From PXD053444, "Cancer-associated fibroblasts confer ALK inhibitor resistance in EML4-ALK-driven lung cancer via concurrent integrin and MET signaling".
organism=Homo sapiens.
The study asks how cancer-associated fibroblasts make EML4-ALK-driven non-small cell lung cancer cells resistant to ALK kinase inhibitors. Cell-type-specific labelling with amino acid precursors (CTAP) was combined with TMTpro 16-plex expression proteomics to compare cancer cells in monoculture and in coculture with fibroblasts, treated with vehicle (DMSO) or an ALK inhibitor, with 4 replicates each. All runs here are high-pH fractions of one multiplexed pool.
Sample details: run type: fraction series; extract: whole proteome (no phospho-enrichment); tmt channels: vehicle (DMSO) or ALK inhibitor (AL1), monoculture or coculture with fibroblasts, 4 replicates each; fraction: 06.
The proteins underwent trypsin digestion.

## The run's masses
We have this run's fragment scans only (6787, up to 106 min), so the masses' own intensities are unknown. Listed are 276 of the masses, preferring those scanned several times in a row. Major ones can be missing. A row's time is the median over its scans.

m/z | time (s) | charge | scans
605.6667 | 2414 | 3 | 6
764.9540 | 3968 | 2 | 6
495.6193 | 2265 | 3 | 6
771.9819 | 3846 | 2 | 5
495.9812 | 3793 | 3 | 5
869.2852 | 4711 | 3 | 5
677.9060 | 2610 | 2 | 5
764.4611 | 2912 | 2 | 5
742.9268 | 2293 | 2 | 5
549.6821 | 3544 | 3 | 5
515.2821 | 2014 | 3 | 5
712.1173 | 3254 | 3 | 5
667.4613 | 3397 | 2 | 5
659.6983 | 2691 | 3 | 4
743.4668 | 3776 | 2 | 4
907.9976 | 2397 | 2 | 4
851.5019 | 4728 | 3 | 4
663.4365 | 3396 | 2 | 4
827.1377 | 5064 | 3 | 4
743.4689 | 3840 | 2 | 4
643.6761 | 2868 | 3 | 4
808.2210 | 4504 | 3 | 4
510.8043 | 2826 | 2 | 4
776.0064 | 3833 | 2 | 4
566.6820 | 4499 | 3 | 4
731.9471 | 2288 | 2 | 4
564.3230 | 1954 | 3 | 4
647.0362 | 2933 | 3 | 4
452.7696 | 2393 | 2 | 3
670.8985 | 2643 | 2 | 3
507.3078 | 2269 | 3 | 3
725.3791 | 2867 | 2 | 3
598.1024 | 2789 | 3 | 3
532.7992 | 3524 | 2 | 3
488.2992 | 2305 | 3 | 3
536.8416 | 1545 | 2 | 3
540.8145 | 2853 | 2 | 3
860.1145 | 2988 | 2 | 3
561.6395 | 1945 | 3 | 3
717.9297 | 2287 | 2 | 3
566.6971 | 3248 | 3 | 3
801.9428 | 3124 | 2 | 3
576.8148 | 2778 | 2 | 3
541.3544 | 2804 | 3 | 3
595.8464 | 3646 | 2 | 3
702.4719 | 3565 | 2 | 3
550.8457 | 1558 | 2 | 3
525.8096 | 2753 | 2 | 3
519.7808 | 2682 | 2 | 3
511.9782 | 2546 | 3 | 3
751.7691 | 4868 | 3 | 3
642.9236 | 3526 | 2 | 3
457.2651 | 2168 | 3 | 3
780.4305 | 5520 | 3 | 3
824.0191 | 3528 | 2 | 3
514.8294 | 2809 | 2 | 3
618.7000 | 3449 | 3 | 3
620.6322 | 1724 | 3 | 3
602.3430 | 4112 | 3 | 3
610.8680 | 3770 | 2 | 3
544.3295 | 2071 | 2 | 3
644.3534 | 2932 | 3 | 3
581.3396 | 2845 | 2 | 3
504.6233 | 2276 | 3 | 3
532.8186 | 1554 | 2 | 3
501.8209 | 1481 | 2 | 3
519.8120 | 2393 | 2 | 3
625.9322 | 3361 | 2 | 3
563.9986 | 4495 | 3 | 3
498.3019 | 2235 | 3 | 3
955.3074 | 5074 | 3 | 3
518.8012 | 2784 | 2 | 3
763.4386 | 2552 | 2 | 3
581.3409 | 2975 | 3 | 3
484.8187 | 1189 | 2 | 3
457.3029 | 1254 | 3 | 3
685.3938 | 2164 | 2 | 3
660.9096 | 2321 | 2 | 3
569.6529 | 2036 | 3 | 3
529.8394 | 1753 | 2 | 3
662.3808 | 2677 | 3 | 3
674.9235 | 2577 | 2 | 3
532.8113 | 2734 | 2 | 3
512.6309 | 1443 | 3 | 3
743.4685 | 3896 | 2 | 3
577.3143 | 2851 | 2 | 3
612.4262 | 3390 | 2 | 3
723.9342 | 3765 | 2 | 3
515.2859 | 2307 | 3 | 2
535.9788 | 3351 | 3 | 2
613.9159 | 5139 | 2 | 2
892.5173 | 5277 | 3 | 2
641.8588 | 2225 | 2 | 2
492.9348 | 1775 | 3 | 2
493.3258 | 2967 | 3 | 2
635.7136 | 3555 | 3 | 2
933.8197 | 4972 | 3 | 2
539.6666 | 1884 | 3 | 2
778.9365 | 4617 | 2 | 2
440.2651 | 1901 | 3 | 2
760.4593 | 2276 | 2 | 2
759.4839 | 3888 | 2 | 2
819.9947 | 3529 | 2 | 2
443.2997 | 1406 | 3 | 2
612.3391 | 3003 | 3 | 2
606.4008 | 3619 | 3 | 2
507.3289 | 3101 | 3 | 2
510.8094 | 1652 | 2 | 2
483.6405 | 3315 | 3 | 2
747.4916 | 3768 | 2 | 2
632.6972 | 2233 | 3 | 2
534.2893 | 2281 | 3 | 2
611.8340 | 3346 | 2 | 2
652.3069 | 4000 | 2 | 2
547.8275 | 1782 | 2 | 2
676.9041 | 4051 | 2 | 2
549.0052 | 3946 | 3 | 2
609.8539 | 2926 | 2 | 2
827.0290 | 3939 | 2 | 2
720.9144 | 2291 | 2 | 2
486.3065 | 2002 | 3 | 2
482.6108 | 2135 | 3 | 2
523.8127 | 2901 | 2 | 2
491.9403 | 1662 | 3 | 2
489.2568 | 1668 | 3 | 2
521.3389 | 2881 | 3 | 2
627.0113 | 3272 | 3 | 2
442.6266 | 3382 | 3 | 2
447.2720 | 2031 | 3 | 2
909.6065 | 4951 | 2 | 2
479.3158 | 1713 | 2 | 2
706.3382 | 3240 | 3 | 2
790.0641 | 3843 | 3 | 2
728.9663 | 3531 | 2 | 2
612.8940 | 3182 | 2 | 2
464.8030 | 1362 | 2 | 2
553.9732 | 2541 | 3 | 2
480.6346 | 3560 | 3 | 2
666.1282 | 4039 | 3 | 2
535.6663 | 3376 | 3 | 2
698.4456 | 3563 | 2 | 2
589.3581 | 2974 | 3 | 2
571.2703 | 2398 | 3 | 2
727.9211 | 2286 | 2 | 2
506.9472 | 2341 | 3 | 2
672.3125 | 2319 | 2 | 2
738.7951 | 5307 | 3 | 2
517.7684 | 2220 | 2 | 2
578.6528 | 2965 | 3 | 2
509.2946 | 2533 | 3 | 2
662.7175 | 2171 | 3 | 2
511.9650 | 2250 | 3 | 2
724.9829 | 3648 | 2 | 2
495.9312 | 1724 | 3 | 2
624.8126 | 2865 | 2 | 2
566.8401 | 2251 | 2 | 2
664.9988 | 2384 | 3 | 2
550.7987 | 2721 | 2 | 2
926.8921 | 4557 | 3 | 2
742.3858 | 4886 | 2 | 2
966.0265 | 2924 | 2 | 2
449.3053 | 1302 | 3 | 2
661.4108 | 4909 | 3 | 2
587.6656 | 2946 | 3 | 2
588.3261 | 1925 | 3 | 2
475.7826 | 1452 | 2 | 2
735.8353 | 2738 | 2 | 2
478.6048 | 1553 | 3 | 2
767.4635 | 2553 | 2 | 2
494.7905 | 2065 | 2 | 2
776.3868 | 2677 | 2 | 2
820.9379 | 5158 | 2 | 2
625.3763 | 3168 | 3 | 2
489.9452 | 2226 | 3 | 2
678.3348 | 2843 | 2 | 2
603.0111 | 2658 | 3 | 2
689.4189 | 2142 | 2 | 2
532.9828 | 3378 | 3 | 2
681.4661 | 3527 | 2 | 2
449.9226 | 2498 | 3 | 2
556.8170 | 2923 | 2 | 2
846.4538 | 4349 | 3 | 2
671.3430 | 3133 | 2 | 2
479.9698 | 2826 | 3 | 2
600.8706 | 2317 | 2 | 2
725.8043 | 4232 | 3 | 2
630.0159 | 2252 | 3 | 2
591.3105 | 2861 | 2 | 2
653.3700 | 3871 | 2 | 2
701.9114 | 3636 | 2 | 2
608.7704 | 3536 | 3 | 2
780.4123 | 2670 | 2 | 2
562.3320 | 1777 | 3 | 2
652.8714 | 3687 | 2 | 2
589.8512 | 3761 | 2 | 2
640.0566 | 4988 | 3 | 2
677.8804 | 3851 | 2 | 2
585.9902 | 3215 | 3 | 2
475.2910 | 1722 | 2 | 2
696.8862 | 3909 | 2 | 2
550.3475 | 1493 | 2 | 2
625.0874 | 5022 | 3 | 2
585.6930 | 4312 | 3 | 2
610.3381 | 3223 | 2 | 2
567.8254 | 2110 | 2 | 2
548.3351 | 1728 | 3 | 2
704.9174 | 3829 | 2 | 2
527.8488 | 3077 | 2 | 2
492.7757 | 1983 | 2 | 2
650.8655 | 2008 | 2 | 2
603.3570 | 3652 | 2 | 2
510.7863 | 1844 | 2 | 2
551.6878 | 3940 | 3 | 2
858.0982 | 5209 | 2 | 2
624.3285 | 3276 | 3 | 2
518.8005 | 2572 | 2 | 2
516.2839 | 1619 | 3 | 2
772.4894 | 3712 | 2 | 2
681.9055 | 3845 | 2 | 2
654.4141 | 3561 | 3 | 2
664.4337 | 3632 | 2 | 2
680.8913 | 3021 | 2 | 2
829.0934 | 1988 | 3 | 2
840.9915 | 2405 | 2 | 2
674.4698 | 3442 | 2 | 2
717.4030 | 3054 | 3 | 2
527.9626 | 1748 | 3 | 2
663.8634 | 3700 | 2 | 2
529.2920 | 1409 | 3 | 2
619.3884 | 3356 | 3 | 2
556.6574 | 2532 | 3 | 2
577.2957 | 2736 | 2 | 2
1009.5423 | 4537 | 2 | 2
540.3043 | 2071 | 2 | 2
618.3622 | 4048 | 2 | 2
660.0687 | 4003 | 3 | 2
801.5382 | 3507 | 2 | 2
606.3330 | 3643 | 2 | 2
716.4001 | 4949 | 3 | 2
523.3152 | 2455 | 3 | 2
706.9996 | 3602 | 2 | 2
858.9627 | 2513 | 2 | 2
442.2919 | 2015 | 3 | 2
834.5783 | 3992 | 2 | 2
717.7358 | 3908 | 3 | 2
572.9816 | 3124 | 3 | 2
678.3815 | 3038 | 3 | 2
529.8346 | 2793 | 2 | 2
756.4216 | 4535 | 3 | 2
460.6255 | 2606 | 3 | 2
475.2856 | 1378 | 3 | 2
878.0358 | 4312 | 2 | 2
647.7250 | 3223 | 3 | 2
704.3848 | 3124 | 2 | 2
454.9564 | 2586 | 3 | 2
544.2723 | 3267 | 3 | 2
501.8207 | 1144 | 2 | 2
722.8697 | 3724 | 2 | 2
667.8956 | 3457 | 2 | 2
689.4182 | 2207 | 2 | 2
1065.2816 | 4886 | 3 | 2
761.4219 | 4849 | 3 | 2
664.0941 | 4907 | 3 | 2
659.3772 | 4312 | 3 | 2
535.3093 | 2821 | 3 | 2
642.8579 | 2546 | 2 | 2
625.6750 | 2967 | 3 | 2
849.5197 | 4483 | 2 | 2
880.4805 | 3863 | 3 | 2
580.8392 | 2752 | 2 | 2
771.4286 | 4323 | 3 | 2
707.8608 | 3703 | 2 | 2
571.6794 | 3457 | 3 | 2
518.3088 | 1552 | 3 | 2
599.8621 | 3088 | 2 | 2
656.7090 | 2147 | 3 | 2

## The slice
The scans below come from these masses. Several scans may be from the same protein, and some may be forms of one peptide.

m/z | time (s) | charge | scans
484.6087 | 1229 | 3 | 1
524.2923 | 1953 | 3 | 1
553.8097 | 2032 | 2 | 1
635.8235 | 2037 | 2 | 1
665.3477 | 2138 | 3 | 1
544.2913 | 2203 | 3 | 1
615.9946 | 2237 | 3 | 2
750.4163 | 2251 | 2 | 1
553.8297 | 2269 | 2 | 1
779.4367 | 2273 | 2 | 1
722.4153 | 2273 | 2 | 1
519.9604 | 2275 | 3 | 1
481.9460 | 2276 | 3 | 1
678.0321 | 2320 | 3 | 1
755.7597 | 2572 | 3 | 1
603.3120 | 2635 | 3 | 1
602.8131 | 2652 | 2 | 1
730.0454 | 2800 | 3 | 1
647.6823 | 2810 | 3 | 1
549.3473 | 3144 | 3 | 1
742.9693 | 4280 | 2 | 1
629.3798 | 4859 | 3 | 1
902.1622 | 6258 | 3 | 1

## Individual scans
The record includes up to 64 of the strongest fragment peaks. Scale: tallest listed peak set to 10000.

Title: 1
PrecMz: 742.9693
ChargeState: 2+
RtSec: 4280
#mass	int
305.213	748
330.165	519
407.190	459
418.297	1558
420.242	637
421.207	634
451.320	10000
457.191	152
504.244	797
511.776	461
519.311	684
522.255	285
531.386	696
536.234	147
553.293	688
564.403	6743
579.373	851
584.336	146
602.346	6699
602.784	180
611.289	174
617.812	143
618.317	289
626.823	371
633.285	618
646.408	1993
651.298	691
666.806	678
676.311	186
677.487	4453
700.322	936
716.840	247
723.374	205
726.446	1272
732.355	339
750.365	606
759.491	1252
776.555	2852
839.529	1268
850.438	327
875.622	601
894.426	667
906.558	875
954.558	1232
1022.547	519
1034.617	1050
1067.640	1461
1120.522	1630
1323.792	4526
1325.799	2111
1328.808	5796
First choice: [+304.2071]-LIDIFQK[+304.2071]
Chance of being right: 0.99
Competing matches: n/a
Protein: Cyclic GMP-AMP phosphodiesterase SMPDL3A (SMPDL3A, Q92484)
Ions assigned: {"451.320": "y1", "646.408": "b3", "418.297": "b1", "1067.640": "y6", "726.446": "y3", "839.529": "y4", "759.491": "b4", "954.558": "y5", "1034.617": "b6", "906.558": "b5", "579.373": "y2", "504.244": "DIFQ internal", "305.213": "cleaved tag", "531.386": "b2"}

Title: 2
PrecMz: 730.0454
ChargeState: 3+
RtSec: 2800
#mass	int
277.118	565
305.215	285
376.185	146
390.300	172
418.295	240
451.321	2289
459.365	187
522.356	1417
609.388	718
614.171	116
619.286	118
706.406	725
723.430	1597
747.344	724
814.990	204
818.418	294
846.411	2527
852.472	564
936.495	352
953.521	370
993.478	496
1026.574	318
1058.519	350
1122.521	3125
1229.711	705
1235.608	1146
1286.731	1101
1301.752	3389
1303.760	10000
First choice: M[+15.9949]SREVQVFEITENSAK[+304.2071]
Chance of being right: 0.99
Competing matches: n/a
Protein: Collagen alpha-3(VI) chain (COL6A3, P12111)
Ions assigned: {"1122.521": "b9", "846.411": "b7", "451.321": "y1", "723.430": "y4", "522.356": "y2", "1235.608": "b10", "706.406": "y4-17", "747.344": "b6", "609.388": "y3", "277.118": "FE internal", "852.472": "y5", "993.478": "b8", "953.521": "y6", "936.495": "y6-17", "1058.519": "b9-64", "818.418": "a7", "305.215": "cleaved tag", "376.185": "VFE internal", "619.286": "b5"}

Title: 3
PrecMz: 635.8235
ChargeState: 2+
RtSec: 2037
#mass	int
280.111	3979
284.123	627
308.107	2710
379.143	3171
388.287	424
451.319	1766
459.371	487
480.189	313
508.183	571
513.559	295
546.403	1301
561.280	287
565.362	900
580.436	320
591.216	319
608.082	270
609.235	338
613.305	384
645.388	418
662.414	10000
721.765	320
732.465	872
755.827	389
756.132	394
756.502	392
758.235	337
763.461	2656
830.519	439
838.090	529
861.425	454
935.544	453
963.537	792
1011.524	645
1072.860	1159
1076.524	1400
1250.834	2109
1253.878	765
First choice: C[+57.0215]FAETPNK[+304.2071]
Chance of being right: 0.99
Competing matches: n/a
Protein: 116 kDa U5 small nuclear ribonucleoprotein component (EFTUD2, Q15029)
Ions assigned: {"662.414": "y3", "280.111": "a2", "379.143": "b3", "308.107": "b2", "763.461": "y4", "451.319": "y1", "565.362": "y2", "963.537": "y6", "508.183": "b4", "645.388": "y3-17", "609.235": "b5", "591.216": "b5-18", "480.189": "a4"}

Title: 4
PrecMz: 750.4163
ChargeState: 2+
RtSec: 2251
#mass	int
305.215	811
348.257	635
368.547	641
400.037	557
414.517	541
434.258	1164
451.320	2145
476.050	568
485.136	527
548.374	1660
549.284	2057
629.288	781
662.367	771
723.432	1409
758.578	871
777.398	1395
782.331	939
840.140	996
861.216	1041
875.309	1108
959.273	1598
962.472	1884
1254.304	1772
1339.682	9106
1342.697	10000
First choice: [+304.2071]-EDLDNASK[+304.2071]
Chance of being right: 0.99
Competing matches: n/a
Protein: Tensin-3 (TNS3, Q68CZ2)
Ions assigned: {"451.320": "y1", "549.284": "b2", "962.472": "b6", "723.432": "y4", "777.398": "b4", "434.258": "b1", "305.215": "cleaved tag", "662.367": "b3"}

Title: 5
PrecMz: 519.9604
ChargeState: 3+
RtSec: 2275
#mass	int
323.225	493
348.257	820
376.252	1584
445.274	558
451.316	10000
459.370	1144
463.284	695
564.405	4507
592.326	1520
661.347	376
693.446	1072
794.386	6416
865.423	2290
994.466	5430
First choice: [+304.2071]-ASESDAEIK[+304.2071]
Chance of being right: 0.99
Competing matches: n/a
Protein: Cytospin-B (SPECC1, Q5M775)
Ions assigned: {"451.316": "y1", "794.386": "b5", "994.466": "b7", "564.405": "y2", "865.423": "b6", "376.252": "b1", "592.326": "b3", "693.446": "y3", "348.257": "a1", "463.284": "b2", "445.274": "b2-18", "661.347": "b4-18"}

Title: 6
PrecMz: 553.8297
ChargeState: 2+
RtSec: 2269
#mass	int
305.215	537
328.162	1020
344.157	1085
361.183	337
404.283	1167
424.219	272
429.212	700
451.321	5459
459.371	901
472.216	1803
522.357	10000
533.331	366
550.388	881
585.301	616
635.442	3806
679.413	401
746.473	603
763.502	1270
First choice: [+42.0106]-MGQLIAK[+304.2071]
Chance of being right: 0.65
Competing matches: [+42.0106]-MGLQIAK[+304.2071], probability 0.20
Protein: Putative ADP-ribosylation factor-like protein 5C (ARL5C, A6NH57), if the peptide is right
Ions assigned (first sequence): {"522.357": "y2", "451.321": "y1", "635.442": "y3", "472.216": "b4", "585.301": "b5", "305.215": "cleaved tag"}

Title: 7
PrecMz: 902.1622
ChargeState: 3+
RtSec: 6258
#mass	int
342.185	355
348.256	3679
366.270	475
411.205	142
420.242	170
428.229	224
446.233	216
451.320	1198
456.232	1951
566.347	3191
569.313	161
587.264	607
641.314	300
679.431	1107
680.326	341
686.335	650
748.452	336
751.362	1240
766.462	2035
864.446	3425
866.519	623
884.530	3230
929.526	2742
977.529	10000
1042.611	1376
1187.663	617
First choice: [+304.2071]-DMEALLPLMNMVIYSIDK[+304.2071]
Chance of being right: 0.99
Competing matches: n/a
Protein: PAT complex subunit CCDC47 (CCDC47, Q96A33)
Ions assigned: {"977.529": "b6", "864.446": "b5", "566.347": "y2", "929.526": "y5", "766.462": "y4", "1042.611": "y6", "751.362": "b4", "451.320": "y1", "679.431": "y3", "686.335": "PLMNMV internal", "1187.663": "b8", "587.264": "PLMNM internal", "342.185": "PLM internal", "680.326": "b3", "748.452": "y4-18", "420.242": "b1"}

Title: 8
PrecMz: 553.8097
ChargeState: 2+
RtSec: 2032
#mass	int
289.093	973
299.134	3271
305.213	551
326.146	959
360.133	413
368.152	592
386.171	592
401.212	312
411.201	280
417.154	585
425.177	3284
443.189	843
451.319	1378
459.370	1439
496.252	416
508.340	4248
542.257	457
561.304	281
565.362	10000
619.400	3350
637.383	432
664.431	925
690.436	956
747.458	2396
First choice: [+42.0106]-AAGGSGVGGK[+304.2071]
Chance of being right: 0.99
Competing matches: n/a
Protein: Ribosome biogenesis protein NOP53 (NOP53, Q9NZM5)
Ions assigned: {"565.362": "y3", "508.340": "y2", "425.177": "b6-18", "299.134": "b4", "451.319": "y1", "664.431": "y4", "443.189": "b6", "368.152": "b5-18", "305.213": "cleaved tag", "542.257": "b7"}

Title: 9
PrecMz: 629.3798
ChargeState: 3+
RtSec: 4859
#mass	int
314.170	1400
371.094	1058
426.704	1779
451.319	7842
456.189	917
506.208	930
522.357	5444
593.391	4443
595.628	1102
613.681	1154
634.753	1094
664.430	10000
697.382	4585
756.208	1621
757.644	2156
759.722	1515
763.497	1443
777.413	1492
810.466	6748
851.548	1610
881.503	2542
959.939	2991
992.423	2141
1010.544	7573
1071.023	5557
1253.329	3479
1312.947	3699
First choice: [+304.2071]-SFSALAELVAAAK[+304.2071]
Chance of being right: 0.99
Competing matches: n/a
Protein: Conserved oligomeric Golgi complex subunit 2 (COG2, Q14746)
Ions assigned: {"664.430": "y4", "451.319": "y1", "1010.544": "b7", "810.466": "b5", "522.357": "y2", "697.382": "b4", "593.391": "y3", "881.503": "b6", "763.497": "y5", "314.170": "LAE internal"}

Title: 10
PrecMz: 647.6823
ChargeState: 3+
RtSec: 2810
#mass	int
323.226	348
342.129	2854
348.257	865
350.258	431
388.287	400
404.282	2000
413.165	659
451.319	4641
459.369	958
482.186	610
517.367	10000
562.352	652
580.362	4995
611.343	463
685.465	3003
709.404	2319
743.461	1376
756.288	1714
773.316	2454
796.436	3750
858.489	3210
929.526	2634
First choice: [+304.2071]-VIPEDASESEEK[+304.2071]
Chance of being right: 0.99
Competing matches: n/a
Protein: Activity-dependent neuroprotector homeobox protein (ADNP, Q9H2P0)
Ions assigned: {"517.367": "b2", "580.362": "y2", "451.319": "y1", "796.436": "y4", "858.489": "b5", "342.129": "PED internal", "929.526": "b6", "709.404": "y3", "404.282": "b1", "743.461": "b4", "413.165": "PEDA internal", "562.352": "y2-18"}

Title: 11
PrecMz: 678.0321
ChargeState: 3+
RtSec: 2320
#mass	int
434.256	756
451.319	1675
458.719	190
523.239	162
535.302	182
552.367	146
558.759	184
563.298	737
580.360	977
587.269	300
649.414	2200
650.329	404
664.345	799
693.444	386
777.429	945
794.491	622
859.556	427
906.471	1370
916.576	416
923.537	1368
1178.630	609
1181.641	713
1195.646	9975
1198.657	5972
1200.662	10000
First choice: [+304.2071]-TEDHEEAGPLPTK[+304.2071]
Chance of being right: 0.99
Competing matches: n/a
Protein: Transmembrane protein 59 (TMEM59, Q9BXS4)
Ions assigned: {"649.414": "y3", "451.319": "y1", "859.556": "y5", "916.576": "y6", "650.329": "b3", "587.269": "b8^2+", "458.719": "b5^2+", "558.759": "b7^2+", "535.302": "b2", "523.239": "b6^2+", "552.367": "y2"}

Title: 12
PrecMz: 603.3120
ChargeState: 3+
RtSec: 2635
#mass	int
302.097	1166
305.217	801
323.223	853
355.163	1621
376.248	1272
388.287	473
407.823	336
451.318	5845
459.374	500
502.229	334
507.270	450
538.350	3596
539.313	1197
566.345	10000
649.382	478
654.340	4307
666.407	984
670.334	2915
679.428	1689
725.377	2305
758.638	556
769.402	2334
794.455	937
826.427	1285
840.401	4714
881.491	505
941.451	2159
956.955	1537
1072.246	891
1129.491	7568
First choice: [+304.2071]-AYDADSSDIDK[+304.2071]
Chance of being right: 0.99
Competing matches: n/a
Protein: Protocadherin Fat 1 (FAT1, Q14517)
Ions assigned: {"566.345": "y2", "1129.491": "b8", "451.318": "y1", "840.401": "b5", "654.340": "b3", "725.377": "b4", "679.428": "y3", "376.248": "b1", "539.313": "b2", "302.097": "DAD internal", "794.455": "y4", "881.491": "y5"}

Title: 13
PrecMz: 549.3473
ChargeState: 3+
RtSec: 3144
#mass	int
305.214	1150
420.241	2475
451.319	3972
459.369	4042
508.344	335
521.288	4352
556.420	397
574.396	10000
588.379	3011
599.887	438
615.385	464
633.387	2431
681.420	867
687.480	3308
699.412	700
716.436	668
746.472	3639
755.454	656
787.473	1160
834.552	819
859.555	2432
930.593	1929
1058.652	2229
First choice: [+304.2071]-LQSLLAQHK[+304.2071]
Chance of being right: 0.99
Competing matches: n/a
Protein: Nesprin-3 (SYNE3, Q6ZMZ3)
Ions assigned: {"451.319": "y1", "746.472": "b4", "588.379": "y2", "859.555": "b5", "633.387": "b3", "1058.652": "b7", "930.593": "b6", "787.473": "y4", "305.214": "cleaved tag", "699.412": "y3-17", "716.436": "y3"}

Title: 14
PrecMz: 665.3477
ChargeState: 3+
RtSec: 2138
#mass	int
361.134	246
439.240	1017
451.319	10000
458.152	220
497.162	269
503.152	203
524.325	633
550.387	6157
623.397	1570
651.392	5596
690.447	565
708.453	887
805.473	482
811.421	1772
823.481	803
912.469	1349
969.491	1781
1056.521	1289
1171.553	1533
First choice: RGPQLVC[+57.0215]TGSDDGTVK[+304.2071]
Chance of being right: 0.99
Competing matches: n/a
Protein: U5 small nuclear ribonucleoprotein 40 kDa protein (SNRNP40, Q96DI7)
Ions assigned: {"451.319": "y1", "550.387": "y2", "651.392": "b6", "969.491": "b9", "811.421": "b7", "623.397": "a6", "1171.553": "b11", "912.469": "b8", "1056.521": "b10", "439.240": "b4", "708.453": "y4", "823.481": "y5", "690.447": "y4-18", "805.473": "y5-18", "361.134": "TGSD internal"}

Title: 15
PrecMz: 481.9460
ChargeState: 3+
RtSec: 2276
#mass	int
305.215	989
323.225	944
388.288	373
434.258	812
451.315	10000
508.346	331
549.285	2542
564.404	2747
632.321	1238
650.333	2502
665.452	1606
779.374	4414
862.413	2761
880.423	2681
First choice: [+304.2071]-EDTETIK[+304.2071]
Chance of being right: 0.90
Competing matches: [+304.2071]-EDTETLK[+304.2071], probability 0.05
Protein: Glutamine--fructose-6-phosphate aminotransferase [isomerizing] 1 (GFPT1, Q06210) (or a close relative)
Ions assigned (first sequence): {"779.374": "b4", "862.413": "b5-18", "564.404": "y2", "880.423": "b5", "549.285": "b2", "650.333": "b3", "665.452": "y3", "632.321": "b3-18", "305.215": "cleaved tag", "434.258": "b1"}

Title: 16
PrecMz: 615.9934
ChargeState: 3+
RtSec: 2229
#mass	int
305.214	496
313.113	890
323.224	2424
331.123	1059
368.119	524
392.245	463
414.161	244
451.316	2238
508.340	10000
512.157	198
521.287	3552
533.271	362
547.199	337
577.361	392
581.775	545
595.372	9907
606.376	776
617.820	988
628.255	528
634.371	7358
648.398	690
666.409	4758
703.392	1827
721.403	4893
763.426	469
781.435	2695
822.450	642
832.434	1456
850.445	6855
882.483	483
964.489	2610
First choice: [+304.2071]-SEISENTDASGK[+304.2071]
Chance of being right: 0.99
Competing matches: n/a
Protein: LIM domain and actin-binding protein 1 (LIMA1, Q9UHB6)
Ions assigned: {"508.340": "y2", "595.372": "y3", "634.371": "b3", "850.445": "b5", "721.403": "b4", "666.409": "y4", "521.287": "b2", "781.435": "y5", "964.489": "b6", "451.316": "y1", "703.392": "b4-18", "832.434": "b5-18", "331.123": "SEN internal", "313.113": "SEN-18 internal", "606.376": "a3", "648.398": "y4-18", "822.450": "a5", "305.214": "cleaved tag", "882.483": "y6", "763.426": "y5-18", "392.245": "b1", "577.361": "y3-18"}

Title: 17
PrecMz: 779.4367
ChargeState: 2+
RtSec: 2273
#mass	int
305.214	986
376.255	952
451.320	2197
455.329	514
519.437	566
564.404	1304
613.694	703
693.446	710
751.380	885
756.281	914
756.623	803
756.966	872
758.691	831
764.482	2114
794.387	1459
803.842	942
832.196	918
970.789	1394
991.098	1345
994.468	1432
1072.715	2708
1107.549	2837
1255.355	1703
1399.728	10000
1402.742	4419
Same neutral mass as scan 5, in a different charge state and at about the same time. Shared peaks include that scan's b1, b5, b7, y1, y2 and y3.
First choice: [+304.2071]-ASESDAEIK[+304.2071]
Chance of being right: 0.99
Competing matches: n/a
Protein: Cytospin-B (SPECC1, Q5M775)
Ions assigned: {"1107.549": "b8", "451.320": "y1", "764.482": "y4", "794.387": "b5", "994.468": "b7", "564.404": "y2", "305.214": "cleaved tag", "376.255": "b1", "693.446": "y3"}

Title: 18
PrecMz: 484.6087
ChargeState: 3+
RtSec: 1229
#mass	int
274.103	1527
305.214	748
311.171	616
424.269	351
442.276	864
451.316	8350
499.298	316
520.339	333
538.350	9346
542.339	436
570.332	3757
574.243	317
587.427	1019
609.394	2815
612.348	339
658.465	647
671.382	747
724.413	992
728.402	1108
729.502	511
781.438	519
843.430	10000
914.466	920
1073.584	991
First choice: IRATQTGDASK[+304.2071]
Chance of being right: 0.99
Competing matches: n/a
Protein: Filamin-B (FLNB, O75369)
Ions assigned: {"843.430": "b8", "538.350": "y2", "451.316": "y1", "570.332": "b5", "274.103": "TGD internal", "728.402": "b7", "724.413": "y4", "914.466": "b9", "442.276": "b4", "305.214": "cleaved tag", "671.382": "b6", "781.438": "y5", "542.339": "a5", "424.269": "b4-18", "520.339": "y2-18"}

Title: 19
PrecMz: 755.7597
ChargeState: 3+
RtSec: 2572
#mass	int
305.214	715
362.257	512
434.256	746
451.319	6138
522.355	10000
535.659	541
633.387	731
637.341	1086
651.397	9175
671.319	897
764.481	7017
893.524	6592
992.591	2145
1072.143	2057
First choice: [+304.2071]-ERQQQVEAVELEAK[+304.2071]
Chance of being right: 0.99
Competing matches: n/a
Protein: Kinectin (KTN1, Q86UP2)
Ions assigned: {"522.355": "y2", "651.397": "y3", "764.481": "y4", "893.524": "y5", "451.319": "y1", "992.591": "y6", "637.341": "b8^2+", "434.256": "b1", "633.387": "y3-18", "305.214": "cleaved tag"}

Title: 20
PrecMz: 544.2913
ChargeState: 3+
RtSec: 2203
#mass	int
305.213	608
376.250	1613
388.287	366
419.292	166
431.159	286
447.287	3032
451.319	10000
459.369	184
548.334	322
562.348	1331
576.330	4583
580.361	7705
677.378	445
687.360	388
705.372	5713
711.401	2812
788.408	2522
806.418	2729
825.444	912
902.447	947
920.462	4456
First choice: [+304.2071]-AAEETNMEK[+304.2071]
Chance of being right: 0.99
Competing matches: n/a
Protein: LIM domain and actin-binding protein 1 (LIMA1, Q9UHB6)
Ions assigned: {"451.319": "y1", "580.361": "y2", "705.372": "b4", "576.330": "b3", "920.462": "b6", "447.287": "b2", "711.401": "y3", "806.418": "b5", "788.408": "b5-18", "376.250": "b1", "562.348": "y2-18", "902.447": "b6-18", "825.444": "y4", "305.213": "cleaved tag", "677.378": "a4", "687.360": "b4-18", "548.334": "a3", "419.292": "a2"}

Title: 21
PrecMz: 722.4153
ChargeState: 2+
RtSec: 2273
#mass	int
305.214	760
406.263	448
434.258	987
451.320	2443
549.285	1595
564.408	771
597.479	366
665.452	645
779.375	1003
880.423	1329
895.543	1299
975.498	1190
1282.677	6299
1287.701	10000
Same neutral mass as scan 15, in a different charge state and at about the same time. The peaks in common include scan 15's b1, b2, b4, b5, y2 and y3.
First choice: [+304.2071]-EDTETIK[+304.2071]
Chance of being right: 0.90
Competing matches: [+304.2071]-EDTETLK[+304.2071], probability 0.05
Protein: Glutamine--fructose-6-phosphate aminotransferase [isomerizing] 1 (GFPT1, Q06210) (or a close relative)
Ions assigned (first sequence): {"451.320": "y1", "549.285": "b2", "880.423": "b5", "895.543": "y5", "975.498": "b6-18", "779.375": "b4", "434.258": "b1", "564.408": "y2", "305.214": "cleaved tag", "665.452": "y3", "406.263": "a1"}

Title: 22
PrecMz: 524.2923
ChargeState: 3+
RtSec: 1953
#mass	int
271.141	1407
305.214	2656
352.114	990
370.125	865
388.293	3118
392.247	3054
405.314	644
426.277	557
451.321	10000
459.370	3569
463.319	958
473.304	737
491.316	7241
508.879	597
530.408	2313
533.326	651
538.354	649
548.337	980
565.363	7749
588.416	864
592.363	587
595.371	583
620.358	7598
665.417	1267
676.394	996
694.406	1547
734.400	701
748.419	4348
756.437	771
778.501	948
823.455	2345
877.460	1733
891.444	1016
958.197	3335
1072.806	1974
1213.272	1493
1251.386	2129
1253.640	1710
First choice: [+304.2071]-SVEQEENK[+304.2071]
Chance of being right: 0.99
Competing matches: n/a
Protein: Kinectin (KTN1, Q86UP2)
Ions assigned: {"451.321": "y1", "565.363": "y2", "620.358": "b3", "491.316": "b2", "748.419": "b4", "392.247": "b1", "305.214": "cleaved tag", "823.455": "y4", "877.460": "b5", "694.406": "y3", "676.394": "y3-18", "548.337": "y2-17", "463.319": "a2", "473.304": "b2-18", "592.363": "a3"}

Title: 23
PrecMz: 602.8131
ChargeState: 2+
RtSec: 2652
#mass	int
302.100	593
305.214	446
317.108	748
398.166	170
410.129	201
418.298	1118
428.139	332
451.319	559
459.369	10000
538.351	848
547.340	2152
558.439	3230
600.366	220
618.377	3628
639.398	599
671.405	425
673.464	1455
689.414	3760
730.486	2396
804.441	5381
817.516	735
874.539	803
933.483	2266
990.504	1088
First choice: not identified

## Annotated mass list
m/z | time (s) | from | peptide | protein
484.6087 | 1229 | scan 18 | IRATQTGDASK[+304.2071] | FLNB
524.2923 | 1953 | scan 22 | [+304.2071]-SVEQEENK[+304.2071] | KTN1
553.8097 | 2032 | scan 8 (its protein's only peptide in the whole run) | [+42.0106]-AAGGSGVGGK[+304.2071] | NOP53 (rests on one peptide)
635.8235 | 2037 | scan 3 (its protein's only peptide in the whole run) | C[+57.0215]FAETPNK[+304.2071] | EFTUD2 (rests on one peptide)
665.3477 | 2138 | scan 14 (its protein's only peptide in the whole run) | RGPQLVC[+57.0215]TGSDDGTVK[+304.2071] | SNRNP40 (rests on one peptide)
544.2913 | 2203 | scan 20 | [+304.2071]-AAEETNMEK[+304.2071] | LIMA1
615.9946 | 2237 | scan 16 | [+304.2071]-SEISENTDASGK[+304.2071] | LIMA1
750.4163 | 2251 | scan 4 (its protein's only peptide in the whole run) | [+304.2071]-EDLDNASK[+304.2071] | TNS3 (rests on one peptide)
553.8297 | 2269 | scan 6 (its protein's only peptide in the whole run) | [+42.0106]-MGQLIAK[+304.2071] (uncertain) | ARL5C, if the peptide is right (rests on one peptide)
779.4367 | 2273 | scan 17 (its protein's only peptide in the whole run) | [+304.2071]-ASESDAEIK[+304.2071] | SPECC1 (rests on one peptide)
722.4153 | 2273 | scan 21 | [+304.2071]-EDTETIK[+304.2071] | GFPT1 (or a close relative)
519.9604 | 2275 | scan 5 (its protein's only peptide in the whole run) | [+304.2071]-ASESDAEIK[+304.2071] | SPECC1 (rests on one peptide)
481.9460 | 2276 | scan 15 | [+304.2071]-EDTETIK[+304.2071] | GFPT1 (or a close relative)
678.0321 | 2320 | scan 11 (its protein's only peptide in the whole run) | [+304.2071]-TEDHEEAGPLPTK[+304.2071] | TMEM59 (rests on one peptide)
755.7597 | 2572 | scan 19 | [+304.2071]-ERQQQVEAVELEAK[+304.2071] | KTN1
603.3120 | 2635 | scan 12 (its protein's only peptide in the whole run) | [+304.2071]-AYDADSSDIDK[+304.2071] | FAT1 (rests on one peptide)
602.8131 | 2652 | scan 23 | no label | -
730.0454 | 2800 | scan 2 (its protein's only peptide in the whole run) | M[+15.9949]SREVQVFEITENSAK[+304.2071] | COL6A3 (rests on one peptide)
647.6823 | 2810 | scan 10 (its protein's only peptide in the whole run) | [+304.2071]-VIPEDASESEEK[+304.2071] | ADNP (rests on one peptide)
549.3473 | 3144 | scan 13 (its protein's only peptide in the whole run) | [+304.2071]-LQSLLAQHK[+304.2071] | SYNE3 (rests on one peptide)
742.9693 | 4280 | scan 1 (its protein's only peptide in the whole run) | [+304.2071]-LIDIFQK[+304.2071] | SMPDL3A (rests on one peptide)
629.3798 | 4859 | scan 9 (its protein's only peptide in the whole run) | [+304.2071]-SFSALAELVAAAK[+304.2071] | COG2 (rests on one peptide)
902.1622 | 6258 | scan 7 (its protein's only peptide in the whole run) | [+304.2071]-DMEALLPLMNMVIYSIDK[+304.2071] | CCDC47 (rests on one peptide)

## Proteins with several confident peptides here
- Scans 16 and 20: 2 peptides of LIM domain and actin-binding protein 1 (LIMA1, Q9UHB6). These scans cover residues 44-52 and 175-186 of its 759 residues.
- Scans 19 and 22: 2 peptides of Kinectin (KTN1, Q86UP2). These scans cover residues 1060-1073 and 1156-1163 of its 1357 residues.